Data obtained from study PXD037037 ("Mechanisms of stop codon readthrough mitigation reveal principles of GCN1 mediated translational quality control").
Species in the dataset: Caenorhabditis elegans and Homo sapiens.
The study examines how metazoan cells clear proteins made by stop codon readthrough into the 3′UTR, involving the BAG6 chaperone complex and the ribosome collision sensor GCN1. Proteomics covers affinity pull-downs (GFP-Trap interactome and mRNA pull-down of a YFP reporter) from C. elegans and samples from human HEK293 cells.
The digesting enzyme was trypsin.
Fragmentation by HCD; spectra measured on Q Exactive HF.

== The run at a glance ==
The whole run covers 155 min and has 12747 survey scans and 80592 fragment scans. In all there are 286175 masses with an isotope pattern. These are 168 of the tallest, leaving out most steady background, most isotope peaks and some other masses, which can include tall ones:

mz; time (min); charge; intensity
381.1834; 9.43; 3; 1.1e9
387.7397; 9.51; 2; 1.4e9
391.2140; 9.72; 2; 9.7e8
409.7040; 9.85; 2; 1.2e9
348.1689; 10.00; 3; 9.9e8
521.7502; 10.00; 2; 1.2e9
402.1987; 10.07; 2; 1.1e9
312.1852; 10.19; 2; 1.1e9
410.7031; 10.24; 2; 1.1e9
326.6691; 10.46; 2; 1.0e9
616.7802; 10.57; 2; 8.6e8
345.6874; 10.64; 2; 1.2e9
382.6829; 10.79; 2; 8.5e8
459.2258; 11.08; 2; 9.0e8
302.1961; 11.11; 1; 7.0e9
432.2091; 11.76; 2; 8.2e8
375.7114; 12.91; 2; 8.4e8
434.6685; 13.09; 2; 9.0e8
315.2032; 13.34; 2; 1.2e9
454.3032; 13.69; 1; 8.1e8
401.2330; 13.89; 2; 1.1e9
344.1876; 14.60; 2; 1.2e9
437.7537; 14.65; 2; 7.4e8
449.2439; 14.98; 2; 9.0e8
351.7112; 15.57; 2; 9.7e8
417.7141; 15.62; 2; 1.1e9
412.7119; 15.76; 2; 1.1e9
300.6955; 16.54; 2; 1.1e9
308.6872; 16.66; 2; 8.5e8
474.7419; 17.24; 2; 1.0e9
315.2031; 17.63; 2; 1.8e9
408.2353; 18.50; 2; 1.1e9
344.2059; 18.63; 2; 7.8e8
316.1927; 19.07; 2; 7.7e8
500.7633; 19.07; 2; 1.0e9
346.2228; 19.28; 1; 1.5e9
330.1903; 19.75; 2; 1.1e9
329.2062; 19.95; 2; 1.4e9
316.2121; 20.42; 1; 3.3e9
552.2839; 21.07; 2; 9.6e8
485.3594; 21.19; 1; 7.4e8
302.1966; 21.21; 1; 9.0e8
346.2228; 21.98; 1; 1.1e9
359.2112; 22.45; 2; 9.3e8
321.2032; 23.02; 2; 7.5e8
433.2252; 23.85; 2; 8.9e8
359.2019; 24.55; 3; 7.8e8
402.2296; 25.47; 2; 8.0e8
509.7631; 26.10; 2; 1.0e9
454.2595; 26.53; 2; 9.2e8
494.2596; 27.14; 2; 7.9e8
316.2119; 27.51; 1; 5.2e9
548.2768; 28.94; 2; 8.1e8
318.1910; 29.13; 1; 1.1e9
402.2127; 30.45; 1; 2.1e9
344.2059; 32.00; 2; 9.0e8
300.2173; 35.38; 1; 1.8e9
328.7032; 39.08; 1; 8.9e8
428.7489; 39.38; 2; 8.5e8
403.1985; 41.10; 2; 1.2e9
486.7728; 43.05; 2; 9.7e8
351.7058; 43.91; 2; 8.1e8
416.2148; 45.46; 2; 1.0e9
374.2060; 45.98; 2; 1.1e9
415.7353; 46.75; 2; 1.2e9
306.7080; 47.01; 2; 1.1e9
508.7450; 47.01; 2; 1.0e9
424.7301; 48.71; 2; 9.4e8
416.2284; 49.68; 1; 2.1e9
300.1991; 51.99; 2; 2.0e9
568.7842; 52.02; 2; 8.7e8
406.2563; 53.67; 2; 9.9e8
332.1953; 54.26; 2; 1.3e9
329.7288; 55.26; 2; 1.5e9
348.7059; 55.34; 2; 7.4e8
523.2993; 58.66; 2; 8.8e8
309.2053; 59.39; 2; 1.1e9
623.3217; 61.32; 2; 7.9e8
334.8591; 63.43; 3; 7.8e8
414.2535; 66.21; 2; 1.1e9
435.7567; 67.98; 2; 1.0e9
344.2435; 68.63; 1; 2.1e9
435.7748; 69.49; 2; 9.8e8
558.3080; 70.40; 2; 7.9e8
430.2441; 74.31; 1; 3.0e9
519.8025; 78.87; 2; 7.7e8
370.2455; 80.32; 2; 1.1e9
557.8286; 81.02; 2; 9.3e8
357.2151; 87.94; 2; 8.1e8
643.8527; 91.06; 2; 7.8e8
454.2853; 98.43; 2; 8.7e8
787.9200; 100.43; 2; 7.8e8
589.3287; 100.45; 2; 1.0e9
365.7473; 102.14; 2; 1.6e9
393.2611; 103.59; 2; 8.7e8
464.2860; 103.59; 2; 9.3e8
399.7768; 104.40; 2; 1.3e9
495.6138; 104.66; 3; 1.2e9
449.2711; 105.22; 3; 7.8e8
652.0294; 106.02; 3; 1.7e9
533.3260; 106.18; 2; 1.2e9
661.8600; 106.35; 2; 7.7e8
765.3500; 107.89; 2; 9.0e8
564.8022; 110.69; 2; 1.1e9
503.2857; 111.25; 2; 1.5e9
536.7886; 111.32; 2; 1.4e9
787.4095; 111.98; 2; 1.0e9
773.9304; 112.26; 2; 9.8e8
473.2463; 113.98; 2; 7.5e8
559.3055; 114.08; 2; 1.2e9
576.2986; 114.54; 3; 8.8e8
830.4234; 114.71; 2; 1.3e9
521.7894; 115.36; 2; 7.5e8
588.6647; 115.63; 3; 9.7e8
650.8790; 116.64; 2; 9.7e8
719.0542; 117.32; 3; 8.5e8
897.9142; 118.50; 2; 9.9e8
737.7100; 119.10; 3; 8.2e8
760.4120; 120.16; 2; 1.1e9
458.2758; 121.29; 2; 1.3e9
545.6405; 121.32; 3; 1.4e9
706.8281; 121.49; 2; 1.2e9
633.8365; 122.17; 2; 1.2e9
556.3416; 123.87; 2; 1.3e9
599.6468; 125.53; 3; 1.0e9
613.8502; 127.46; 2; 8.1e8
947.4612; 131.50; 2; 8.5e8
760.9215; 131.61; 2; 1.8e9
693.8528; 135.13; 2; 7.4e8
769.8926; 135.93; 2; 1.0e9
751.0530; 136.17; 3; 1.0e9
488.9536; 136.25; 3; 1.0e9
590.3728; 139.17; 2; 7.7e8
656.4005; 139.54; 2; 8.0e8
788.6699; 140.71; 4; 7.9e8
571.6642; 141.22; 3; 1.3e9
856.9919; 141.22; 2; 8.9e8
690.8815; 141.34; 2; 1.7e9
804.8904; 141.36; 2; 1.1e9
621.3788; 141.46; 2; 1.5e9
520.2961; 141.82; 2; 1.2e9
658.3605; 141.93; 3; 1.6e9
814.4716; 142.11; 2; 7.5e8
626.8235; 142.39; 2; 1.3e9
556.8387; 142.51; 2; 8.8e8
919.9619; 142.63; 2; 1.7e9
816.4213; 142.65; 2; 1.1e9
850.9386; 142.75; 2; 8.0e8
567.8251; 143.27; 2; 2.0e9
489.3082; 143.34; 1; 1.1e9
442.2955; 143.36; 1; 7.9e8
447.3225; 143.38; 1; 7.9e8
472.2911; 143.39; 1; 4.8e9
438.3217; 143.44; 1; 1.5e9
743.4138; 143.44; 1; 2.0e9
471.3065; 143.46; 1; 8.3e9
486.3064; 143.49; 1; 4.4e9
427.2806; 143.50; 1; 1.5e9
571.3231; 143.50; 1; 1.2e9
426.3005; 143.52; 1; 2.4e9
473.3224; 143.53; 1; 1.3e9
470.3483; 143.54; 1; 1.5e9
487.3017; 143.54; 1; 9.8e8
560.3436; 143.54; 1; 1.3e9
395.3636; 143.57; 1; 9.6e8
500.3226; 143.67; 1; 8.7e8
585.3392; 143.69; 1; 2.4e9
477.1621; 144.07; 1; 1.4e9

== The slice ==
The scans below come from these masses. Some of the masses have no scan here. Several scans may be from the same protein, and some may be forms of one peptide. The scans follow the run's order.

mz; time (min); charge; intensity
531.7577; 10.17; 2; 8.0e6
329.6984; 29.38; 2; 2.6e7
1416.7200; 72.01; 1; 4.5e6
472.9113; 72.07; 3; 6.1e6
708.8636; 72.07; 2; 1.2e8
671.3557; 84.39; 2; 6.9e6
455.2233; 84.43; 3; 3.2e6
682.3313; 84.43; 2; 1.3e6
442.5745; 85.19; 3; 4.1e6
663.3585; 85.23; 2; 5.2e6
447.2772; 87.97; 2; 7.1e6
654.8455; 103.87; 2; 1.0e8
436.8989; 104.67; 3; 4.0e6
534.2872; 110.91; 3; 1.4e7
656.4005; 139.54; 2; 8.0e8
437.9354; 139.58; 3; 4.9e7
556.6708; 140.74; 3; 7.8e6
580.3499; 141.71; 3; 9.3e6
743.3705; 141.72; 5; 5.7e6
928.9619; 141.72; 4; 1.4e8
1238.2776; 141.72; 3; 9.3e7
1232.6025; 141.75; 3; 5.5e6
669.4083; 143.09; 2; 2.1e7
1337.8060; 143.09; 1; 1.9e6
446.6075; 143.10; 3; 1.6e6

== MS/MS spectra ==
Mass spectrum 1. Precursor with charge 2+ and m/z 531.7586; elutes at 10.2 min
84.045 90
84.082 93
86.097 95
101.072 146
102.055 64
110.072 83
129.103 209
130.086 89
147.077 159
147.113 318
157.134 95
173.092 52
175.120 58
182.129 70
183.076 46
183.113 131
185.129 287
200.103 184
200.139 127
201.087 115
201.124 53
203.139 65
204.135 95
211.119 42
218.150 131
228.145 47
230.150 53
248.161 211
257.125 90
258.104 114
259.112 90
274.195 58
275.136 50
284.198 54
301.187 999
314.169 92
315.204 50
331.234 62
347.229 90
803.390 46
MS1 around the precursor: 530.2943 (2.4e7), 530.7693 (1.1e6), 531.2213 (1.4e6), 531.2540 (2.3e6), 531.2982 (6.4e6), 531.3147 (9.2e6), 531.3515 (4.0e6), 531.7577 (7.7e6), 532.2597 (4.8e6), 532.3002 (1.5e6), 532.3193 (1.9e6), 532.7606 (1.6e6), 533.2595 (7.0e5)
Best candidate: EAKEQEEAK selected as M+1 [possible]
Labelled peaks:
- 301.187: a3
- 147.113: y1
- 129.103: y1-H2O
- 101.072: immonium Q
- 218.150: y2
- 200.139: y2-H2O
- 201.087: b2
- 84.082: immonium K-NH3
- 84.045: immonium E-H2O
- 130.086: y1-NH3
- 102.055: a1
- 201.124: y2-NH3
- 173.092: a2
- 183.076: b2-H2O

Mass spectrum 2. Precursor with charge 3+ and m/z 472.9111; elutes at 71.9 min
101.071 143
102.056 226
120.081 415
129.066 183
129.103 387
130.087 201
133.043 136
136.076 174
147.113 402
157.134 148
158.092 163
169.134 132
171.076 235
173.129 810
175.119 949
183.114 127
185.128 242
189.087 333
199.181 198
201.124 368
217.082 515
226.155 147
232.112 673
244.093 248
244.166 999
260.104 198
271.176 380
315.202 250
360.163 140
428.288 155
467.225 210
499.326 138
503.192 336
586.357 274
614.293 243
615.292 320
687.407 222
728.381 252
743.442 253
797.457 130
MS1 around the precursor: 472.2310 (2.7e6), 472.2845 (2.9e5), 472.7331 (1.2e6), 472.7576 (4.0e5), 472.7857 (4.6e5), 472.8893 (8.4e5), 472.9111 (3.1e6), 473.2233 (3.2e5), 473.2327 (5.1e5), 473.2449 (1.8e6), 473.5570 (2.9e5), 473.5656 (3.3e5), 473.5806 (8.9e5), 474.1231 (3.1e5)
Best candidate: C(cam)VGGEVGATSALAPK [confident]
Labelled peaks:
- 244.166: y2
- 232.112: a2
- 147.113: y1
- 129.103: y1-H2O
- 503.192: b5
- 586.357: y6
- 315.202: y3
- 244.093: internal-GGE
- 102.056: immonium E
- 687.407: y7
- 130.087: y1-NH3
- 260.104: b2
- 428.288: y4
- 226.155: y2-H2O
- 499.326: y5
- 133.043: a1
- 797.457: y9-H2O

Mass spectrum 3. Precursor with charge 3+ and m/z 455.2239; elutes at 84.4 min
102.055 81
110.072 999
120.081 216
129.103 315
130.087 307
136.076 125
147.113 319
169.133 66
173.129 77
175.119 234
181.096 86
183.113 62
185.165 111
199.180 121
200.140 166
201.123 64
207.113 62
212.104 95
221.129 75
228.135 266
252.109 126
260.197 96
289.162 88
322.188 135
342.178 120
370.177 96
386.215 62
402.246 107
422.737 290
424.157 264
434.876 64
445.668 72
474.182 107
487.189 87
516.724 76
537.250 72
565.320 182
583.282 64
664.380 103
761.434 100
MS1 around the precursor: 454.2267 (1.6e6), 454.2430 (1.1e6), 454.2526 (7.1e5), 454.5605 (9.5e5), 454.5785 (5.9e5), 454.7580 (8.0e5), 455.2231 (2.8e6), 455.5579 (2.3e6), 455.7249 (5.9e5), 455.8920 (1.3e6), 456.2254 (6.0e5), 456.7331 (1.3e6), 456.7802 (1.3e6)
Best candidate: HNGDLTVDTIIK + a calcium ion in place of two protons (+37.947 Da) (site open) [probable]
Labelled peaks:
- 110.072: immonium H
- 147.113: y1
- 129.103: y1-H2O
- 130.087: y1-NH3
- 424.157: b4
- 252.109: b2
- 260.197: y2
- 487.189: b9-H2O^2
- 445.668: b8^2

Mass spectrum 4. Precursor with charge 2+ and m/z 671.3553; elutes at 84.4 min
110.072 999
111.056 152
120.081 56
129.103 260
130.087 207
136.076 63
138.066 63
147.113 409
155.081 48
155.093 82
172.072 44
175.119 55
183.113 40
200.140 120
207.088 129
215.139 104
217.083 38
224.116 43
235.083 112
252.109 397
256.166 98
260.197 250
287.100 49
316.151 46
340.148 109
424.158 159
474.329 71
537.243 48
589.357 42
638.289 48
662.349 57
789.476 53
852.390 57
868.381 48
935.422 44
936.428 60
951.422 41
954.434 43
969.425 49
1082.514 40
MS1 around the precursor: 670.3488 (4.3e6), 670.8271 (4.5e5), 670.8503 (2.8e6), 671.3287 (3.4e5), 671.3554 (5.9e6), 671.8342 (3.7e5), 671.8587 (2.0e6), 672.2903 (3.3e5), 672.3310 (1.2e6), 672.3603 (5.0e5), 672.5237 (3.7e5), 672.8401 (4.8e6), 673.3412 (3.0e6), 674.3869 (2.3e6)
Best candidate: not identified

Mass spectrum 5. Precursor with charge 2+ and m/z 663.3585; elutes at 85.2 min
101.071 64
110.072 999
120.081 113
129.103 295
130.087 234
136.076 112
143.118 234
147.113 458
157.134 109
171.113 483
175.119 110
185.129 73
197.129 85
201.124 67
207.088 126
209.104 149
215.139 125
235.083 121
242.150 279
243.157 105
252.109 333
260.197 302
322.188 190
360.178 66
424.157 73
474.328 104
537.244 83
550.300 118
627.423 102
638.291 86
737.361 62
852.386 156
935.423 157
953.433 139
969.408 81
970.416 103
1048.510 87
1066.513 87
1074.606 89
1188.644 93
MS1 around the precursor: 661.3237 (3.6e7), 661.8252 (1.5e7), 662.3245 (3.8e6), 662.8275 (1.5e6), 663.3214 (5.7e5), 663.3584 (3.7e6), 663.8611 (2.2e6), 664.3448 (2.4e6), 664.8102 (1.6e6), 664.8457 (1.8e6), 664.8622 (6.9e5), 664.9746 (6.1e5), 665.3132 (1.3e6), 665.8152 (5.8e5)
Against scan 3, the neutral mass is about 37.95 Da lighter. Recurring here: that scan's b2, b4, y1 and y2.
Best candidate: HNGDLTVDTIIK [confident]
Labelled peaks:
- 110.072: immonium H
- 147.113: y1
- 252.109: b2
- 260.197: y2
- 129.103: y1-H2O
- 130.087: y1-NH3
- 935.423: b9-H2O
- 852.386: b8
- 953.433: b9
- 215.139: internal-LT
- 235.083: b2-NH3
- 474.328: y4
- 1188.644: y11
- 1074.606: y10
- 1048.510: b10-H2O
- 1066.513: b10
- 638.291: b6
- 197.129: internal-LT-H2O
- 537.244: b5
- 424.157: b4
- 201.124: internal-TV
- 360.178: b7-H2O^2
- 737.361: b7

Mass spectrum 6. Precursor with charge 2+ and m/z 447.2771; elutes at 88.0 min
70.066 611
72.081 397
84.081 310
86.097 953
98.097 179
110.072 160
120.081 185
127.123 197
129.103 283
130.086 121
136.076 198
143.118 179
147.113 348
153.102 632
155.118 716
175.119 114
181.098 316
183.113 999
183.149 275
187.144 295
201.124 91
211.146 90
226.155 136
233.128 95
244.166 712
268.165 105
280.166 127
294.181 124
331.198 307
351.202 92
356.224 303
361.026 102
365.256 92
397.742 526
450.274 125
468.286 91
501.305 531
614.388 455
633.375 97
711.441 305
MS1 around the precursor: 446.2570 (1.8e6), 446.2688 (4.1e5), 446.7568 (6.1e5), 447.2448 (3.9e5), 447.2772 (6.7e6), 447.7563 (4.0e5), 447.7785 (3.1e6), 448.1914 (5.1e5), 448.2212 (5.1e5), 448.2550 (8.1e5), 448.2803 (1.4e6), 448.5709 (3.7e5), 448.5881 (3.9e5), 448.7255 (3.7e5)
Best candidate: (+26)-VGPLGLSPK [probable]
Labelled peaks:
- 183.113: b2
- 86.097: immonium L/I
- 155.118: a2
- 244.166: y2
- 70.066: immonium P
- 501.305: y5
- 614.388: y6
- 72.081: immonium V
- 147.113: y1
- 84.081: immonium K-NH3
- 331.198: y3
- 711.441: y7
- 356.224: y7^2
- 129.103: y1-H2O
- 183.149: internal-PL-CO
- 98.097: a1
- 226.155: y2-H2O
- 280.166: b3
- 450.274: b5
- 130.086: y1-NH3
- 268.165: internal-GPL
- 201.124: internal-LS
- 468.286: internal-PLGLS
- 211.146: internal-PL

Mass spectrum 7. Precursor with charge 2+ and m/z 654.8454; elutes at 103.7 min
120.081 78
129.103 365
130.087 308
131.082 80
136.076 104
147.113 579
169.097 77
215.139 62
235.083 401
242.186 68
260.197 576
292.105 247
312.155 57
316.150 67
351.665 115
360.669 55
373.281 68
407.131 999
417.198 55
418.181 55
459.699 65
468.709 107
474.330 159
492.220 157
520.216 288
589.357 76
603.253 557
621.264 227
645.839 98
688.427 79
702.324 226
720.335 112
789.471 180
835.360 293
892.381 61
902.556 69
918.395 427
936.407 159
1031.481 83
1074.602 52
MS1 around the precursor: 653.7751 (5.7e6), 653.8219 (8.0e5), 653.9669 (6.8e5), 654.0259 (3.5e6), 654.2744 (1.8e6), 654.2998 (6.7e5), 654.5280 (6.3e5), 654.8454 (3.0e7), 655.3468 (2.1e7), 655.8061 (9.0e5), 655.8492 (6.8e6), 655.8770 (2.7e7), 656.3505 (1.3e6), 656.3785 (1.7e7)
Relative to scan 5, the neutral mass is about 17.03 Da lighter. Shared peaks include that scan's y1, y2, y4 and y10. Moved by the same mass: that scan's b2 to 235.083, b4 to 407.131, b5 to 520.216, b6 to 621.264, b7 to 720.335.
Best candidate: HN(-nh3)GDLTVDTIIK [likely]
Labelled peaks:
- 407.131: b4
- 147.113: y1
- 260.197: y2
- 603.253: b6-H2O
- 918.395: b9-H2O
- 235.083: b2
- 129.103: y1-H2O
- 130.087: y1-NH3
- 835.360: b8
- 520.216: b5
- 292.105: b3
- 621.264: b6
- 702.324: b7-H2O
- 789.471: y7
- 936.407: b9
- 474.330: y4
- 492.220: a5
- 351.665: b7-H2O^2
- 720.335: b7
- 468.709: b9^2
- 645.839: parent-H2O^2
- 1031.481: b10-H2O
- 688.427: y6
- 589.357: y5
- 902.556: y8
- 242.186: y2-H2O
- 373.281: y3
- 316.150: internal-TVD
- 459.699: b9-H2O^2
- 215.139: internal-LT
- 418.181: b8^2
- 360.669: b7^2
- 417.198: internal-TVDT
- 1074.602: y10

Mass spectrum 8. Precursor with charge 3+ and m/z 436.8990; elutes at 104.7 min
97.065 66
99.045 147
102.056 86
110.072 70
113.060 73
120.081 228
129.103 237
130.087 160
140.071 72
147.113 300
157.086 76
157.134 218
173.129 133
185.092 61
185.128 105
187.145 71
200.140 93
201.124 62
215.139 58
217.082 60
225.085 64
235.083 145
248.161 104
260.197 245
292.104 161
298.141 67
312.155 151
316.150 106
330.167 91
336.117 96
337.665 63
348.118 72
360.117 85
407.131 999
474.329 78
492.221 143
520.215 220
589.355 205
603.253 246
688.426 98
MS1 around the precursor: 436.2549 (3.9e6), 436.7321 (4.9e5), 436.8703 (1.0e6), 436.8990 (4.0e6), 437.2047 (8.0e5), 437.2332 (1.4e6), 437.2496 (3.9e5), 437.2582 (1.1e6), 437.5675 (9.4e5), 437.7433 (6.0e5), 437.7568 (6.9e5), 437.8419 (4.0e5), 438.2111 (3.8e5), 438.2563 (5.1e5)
Against scan 5, the neutral mass is about 17.03 Da lighter. The peaks in common include that scan's y1, y2 and y4. Moved by the same mass: that scan's b2 to 235.083, b4 to 407.131, b5 to 520.215.
Best candidate: HN(-nh3)GDLTVDTIIK [likely]
Labelled peaks:
- 407.131: b4
- 147.113: y1
- 603.253: b6-H2O
- 260.197: y2
- 129.103: y1-H2O
- 520.215: b5
- 589.355: y5
- 292.104: b3
- 130.087: y1-NH3
- 312.155: internal-DLT-H2O
- 235.083: b2
- 492.221: a5
- 173.129: internal-TV-CO
- 316.150: internal-TVD
- 688.426: y6
- 330.167: internal-DLT
- 474.329: y4
- 187.145: y3^2
- 110.072: immonium H
- 298.141: internal-TVD-H2O
- 201.124: internal-TV
- 217.082: internal-DT
- 215.139: internal-LT

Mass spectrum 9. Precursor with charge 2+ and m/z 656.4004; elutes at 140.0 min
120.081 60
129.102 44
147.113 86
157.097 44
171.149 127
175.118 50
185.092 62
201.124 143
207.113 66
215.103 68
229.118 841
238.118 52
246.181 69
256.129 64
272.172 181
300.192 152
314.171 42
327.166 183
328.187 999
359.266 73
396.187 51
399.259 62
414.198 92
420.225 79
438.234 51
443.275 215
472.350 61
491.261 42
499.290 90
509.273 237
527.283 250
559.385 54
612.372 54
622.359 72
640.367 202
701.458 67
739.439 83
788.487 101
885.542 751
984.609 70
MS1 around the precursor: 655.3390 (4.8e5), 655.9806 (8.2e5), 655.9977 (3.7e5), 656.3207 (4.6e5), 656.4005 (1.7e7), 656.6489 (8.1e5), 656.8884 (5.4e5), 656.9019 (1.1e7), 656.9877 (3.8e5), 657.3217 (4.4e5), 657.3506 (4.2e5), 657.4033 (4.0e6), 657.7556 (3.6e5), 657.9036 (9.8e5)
Best candidate: IDVVPSAASLIVK [confident]
Labelled peaks:
- 328.187: b3
- 229.118: b2
- 885.542: y9
- 527.283: internal-PSAASL
- 443.275: y9^2
- 327.166: internal-PSAA
- 300.192: a3
- 201.124: a2
- 788.487: y8
- 414.198: internal-PSAAS
- 147.113: y1
- 359.266: y3
- 984.609: y10
- 246.181: y2
- 215.103: internal-DV
- 701.458: y7
- 256.129: internal-PSA
- 185.092: internal-PS
- 472.350: y4
- 559.385: y5
- 238.118: internal-PSA-H2O
- 157.097: internal-PS-CO
- 129.102: y1-H2O
- 314.171: internal-DVV

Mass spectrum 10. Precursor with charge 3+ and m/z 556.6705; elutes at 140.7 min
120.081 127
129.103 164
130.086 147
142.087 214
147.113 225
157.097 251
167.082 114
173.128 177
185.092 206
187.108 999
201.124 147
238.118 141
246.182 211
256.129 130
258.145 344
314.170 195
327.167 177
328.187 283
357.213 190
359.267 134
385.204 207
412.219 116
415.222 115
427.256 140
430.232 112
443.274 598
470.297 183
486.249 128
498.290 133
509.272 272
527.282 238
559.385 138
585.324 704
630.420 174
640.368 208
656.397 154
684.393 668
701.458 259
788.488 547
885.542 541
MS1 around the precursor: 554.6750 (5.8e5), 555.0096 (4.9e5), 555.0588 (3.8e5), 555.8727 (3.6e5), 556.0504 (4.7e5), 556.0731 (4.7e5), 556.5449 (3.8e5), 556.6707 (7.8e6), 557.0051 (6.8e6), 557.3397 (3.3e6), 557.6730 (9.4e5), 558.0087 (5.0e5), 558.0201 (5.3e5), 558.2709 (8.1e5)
Against scan 9, the neutral mass is about 356.20 Da heavier. The peaks in common include scan 9's y1, y2, y3, y5, y7, y8, y9 and y9^2. Moved by the same mass: scan 9's b2 to 585.324 (b5 here), b3 to 684.393 (b6 here).
Best candidate: VAK(cm)IDVVPSAASLIVK [likely]
Labelled peaks:
- 585.324: b5
- 684.393: b6
- 443.274: y9^2
- 788.488: y8
- 885.542: y9
- 258.145: internal-AK(cm)
- 328.187: internal-IDV
- 701.458: y7
- 157.097: internal-PS-CO
- 527.282: internal-PSAASL
- 147.113: y1
- 246.182: y2
- 185.092: internal-PS
- 314.170: internal-DVV
- 357.213: b3
- 470.297: b4
- 173.128: internal-SL-CO
- 327.167: internal-PSAA
- 630.420: y6
- 129.103: y1-H2O
- 656.397: y13^2
- 201.124: internal-SL
- 130.086: y1-NH3
- 238.118: internal-PSA-H2O
- 427.256: internal-IDVV
- 559.385: y5
- 359.267: y3
- 256.129: internal-PSA
- 415.222: internal-K(cm)ID
- 167.082: internal-PS-H2O

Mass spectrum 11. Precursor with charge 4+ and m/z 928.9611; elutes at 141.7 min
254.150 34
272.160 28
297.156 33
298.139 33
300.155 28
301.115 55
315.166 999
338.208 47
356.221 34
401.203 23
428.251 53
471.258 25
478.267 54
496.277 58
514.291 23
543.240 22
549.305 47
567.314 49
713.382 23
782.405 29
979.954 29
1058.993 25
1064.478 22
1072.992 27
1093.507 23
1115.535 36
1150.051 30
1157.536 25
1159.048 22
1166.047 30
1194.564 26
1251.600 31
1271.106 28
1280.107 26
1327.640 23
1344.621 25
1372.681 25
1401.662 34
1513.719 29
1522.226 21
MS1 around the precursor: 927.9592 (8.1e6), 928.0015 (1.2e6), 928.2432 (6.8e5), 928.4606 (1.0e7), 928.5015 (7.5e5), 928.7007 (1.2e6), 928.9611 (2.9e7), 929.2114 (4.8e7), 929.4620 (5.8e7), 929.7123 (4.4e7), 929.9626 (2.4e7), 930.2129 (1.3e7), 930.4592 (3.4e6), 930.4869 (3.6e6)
Best candidate: EILGTAQSVGC(cam)TIDGQHPHDIIESIANGEIEIPAQ [probable]
Labelled peaks:
- 315.166: y3
- 496.277: b5-H2O
- 301.115: internal-DGQ
- 428.251: y4
- 567.314: b6-H2O
- 338.208: b3-H2O
- 1115.535: b21^2
- 356.221: b3
- 254.150: internal-LGT-H2O
- 297.156: y3-H2O
- 298.139: y3-NH3
- 782.405: b8-H2O
- 1513.719: b29-NH3^2
- 1271.106: b24-H2O^2
- 272.160: internal-LGT
- 300.155: internal-GEI
- 1280.107: b24^2
- 1058.993: b20^2
- 514.291: b5
- 401.203: internal-ESIA
- 713.382: b7
- 1327.640: b25-H2O^2
- 1522.226: b29^2

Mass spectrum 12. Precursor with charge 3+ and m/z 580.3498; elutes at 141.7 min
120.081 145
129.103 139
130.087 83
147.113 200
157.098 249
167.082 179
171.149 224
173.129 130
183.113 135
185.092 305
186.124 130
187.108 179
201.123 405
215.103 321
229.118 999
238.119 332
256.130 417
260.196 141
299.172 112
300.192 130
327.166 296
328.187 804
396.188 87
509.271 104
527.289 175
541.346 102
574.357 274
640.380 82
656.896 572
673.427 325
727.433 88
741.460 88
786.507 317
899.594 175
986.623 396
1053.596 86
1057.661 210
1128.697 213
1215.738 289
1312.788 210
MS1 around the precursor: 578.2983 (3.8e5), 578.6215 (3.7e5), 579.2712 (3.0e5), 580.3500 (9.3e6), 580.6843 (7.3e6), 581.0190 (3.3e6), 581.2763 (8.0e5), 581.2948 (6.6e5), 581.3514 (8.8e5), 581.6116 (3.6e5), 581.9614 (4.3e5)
Against scan 9, this peptide measures about 427.24 Da heavier. Shared peaks include scan 9's b2, b3 and y1. Shifted by that mass: that scan's y2 to 673.427 (y5 here), y3 to 786.507 (y6 here), y4 to 899.594 (y7 here), y5 to 986.623 (y8 here), y7 to 1128.697 (y10 here).
Best candidate: IDVVPSAASLIVK(cam)ELK [likely]
Labelled peaks:
- 229.118: b2
- 328.187: b3
- 656.896: y12^2
- 256.130: internal-PSA
- 201.123: a2
- 986.623: y8
- 238.119: internal-PSA-H2O
- 673.427: y5
- 215.103: internal-DV
- 786.507: y6
- 185.092: internal-PS
- 327.166: internal-PSAA
- 1215.738: y11
- 574.357: y4
- 157.098: internal-PS-CO
- 1128.697: y10
- 1312.788: y12
- 1057.661: y9
- 147.113: y1
- 187.108: internal-DV-CO
- 167.082: internal-PS-H2O
- 899.594: y7
- 260.196: y2
- 129.103: y1-H2O
- 300.192: a3
- 130.087: y1-NH3

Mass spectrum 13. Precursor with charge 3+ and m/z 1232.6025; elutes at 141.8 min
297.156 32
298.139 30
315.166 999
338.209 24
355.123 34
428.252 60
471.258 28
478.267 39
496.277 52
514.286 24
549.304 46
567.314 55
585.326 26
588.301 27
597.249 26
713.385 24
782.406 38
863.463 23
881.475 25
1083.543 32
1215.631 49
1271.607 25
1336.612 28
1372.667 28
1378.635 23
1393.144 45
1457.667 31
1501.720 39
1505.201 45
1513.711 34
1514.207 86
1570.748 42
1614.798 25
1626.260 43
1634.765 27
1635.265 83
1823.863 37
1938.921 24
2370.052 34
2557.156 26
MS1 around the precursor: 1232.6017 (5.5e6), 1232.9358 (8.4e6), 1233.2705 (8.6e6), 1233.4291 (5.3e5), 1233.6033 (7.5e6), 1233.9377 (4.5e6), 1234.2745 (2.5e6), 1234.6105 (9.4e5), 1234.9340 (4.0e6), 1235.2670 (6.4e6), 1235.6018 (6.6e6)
Best candidate: EILGTAQSVGC(cam)TIDGQHPHDIIESIAN(-nh3)GEIEIPAQ [unlikely] or EILGTAQSVGC(cam)TIDGQ(-nh3)HPHDIIESIANGEIEIPAQ [unlikely]
Labelled peaks (first sequence):
- 315.166: y3
- 1514.207: b29^2 iso1
- 1635.265: b31^2 iso1
- 428.252: y4
- 567.314: b6-H2O
- 496.277: b5-H2O
- 1505.201: b29-NH3^2
- 1626.260: b31-NH3^2
- 782.406: b8-H2O
- 355.123: internal-AN(-nh3)GE
- 1513.711: b29^2
- 297.156: y3-H2O
- 298.139: y3-NH3
- 1336.612: y13-NH3
- 1634.765: b31^2
- 585.326: b6
- 881.475: b9-H2O
- 1271.607: b24-NH3^2
- 713.385: b7
- 338.209: b3-H2O
- 514.286: b5

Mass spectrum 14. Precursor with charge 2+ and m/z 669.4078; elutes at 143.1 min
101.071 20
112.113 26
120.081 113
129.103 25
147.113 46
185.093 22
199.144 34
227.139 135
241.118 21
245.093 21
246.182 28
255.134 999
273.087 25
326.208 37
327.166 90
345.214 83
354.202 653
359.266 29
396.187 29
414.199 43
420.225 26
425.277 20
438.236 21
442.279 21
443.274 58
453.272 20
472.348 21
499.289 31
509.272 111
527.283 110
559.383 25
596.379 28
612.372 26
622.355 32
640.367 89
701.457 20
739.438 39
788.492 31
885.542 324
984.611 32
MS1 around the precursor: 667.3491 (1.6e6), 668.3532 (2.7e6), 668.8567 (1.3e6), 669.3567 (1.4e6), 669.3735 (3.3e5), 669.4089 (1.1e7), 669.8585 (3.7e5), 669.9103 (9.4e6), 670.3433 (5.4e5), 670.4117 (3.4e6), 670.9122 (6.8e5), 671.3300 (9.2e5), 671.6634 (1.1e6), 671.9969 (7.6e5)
Compared with scan 9, this peptide measures about 26.01 Da heavier. Recurring here: scan 9's y3, y4, y5, y7, y8, y9, y9^2 and y10. Moved by the same mass: that scan's b2 to 255.134, b3 to 354.202.
Best candidate: (+26)-IDVVPSAASLIVK [probable]
Labelled peaks:
- 255.134: b2
- 354.202: b3
- 885.542: y9
- 227.139: a2
- 527.283: internal-PSAASL
- 327.166: internal-PSAA
- 443.274: y9^2
- 147.113: y1
- 414.199: internal-PSAAS
- 326.208: a3
- 199.144: internal-VV
- 984.611: y10
- 788.492: y8
- 359.266: y3
- 246.182: y2
- 112.113: a1
- 559.383: y5
- 129.103: y1-H2O
- 185.093: internal-PS
- 472.348: y4
- 425.277: a4
- 701.457: y7
- 453.272: b4

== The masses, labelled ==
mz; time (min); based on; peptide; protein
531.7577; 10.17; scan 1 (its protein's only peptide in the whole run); EAKEQEEAK selected as M+1 (only a guess); lem-2, if the peptide is right (rests on one peptide)
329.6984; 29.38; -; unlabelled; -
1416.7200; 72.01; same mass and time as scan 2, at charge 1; C(cam)VGGEVGATSALAPK; rpl-12
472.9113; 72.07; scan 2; C(cam)VGGEVGATSALAPK; rpl-12
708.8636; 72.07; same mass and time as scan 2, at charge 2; C(cam)VGGEVGATSALAPK; rpl-12
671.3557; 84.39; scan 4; unlabelled; -
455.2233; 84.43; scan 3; HNGDLTVDTIIK and a calcium ion in place of two protons (+37.947 Da), position not fixed by the fragments; rpl-12
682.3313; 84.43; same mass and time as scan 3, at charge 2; HNGDLTVDTIIK and a calcium ion in place of two protons (+37.947 Da), position not fixed by the fragments; rpl-12
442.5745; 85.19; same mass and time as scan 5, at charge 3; HNGDLTVDTIIK; rpl-12
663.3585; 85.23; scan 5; HNGDLTVDTIIK; rpl-12
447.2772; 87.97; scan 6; (+26)-VGPLGLSPK; rpl-12
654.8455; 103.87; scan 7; HN(-nh3)GDLTVDTIIK (uncertain); rpl-12, if the peptide is right
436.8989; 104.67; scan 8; HN(-nh3)GDLTVDTIIK (uncertain); rpl-12, if the peptide is right
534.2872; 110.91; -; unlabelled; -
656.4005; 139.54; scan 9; IDVVPSAASLIVK; rpl-12
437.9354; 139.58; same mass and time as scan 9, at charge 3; IDVVPSAASLIVK; rpl-12
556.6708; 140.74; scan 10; VAK(cm)IDVVPSAASLIVK (uncertain); rpl-12, if the peptide is right
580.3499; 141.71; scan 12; IDVVPSAASLIVK(cam)ELK (uncertain); rpl-12, if the peptide is right
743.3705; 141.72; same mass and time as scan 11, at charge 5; EILGTAQSVGC(cam)TIDGQHPHDIIESIANGEIEIPAQ; rpl-12
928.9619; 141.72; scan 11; EILGTAQSVGC(cam)TIDGQHPHDIIESIANGEIEIPAQ; rpl-12
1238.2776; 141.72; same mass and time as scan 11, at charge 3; EILGTAQSVGC(cam)TIDGQHPHDIIESIANGEIEIPAQ; rpl-12
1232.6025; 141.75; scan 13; EILGTAQSVGC(cam)TIDGQHPHDIIESIAN(-nh3)GEIEIPAQ (only a guess); rpl-12, if the peptide is right
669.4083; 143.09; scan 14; (+26)-IDVVPSAASLIVK; rpl-12
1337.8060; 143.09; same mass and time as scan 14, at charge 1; (+26)-IDVVPSAASLIVK; rpl-12
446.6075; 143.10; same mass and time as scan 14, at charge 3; (+26)-IDVVPSAASLIVK; rpl-12

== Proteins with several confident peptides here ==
- Scans 2, 3, 5, 6, 9, 11 and 14: 5 peptides of Large ribosomal subunit protein uL11 (rpl-12, P61866). These scans cover residues 17-40, 71-83, 100-111 and 131-165 of its 165 residues. Scans 7, 8, 10, 12 and 13 may belong here too.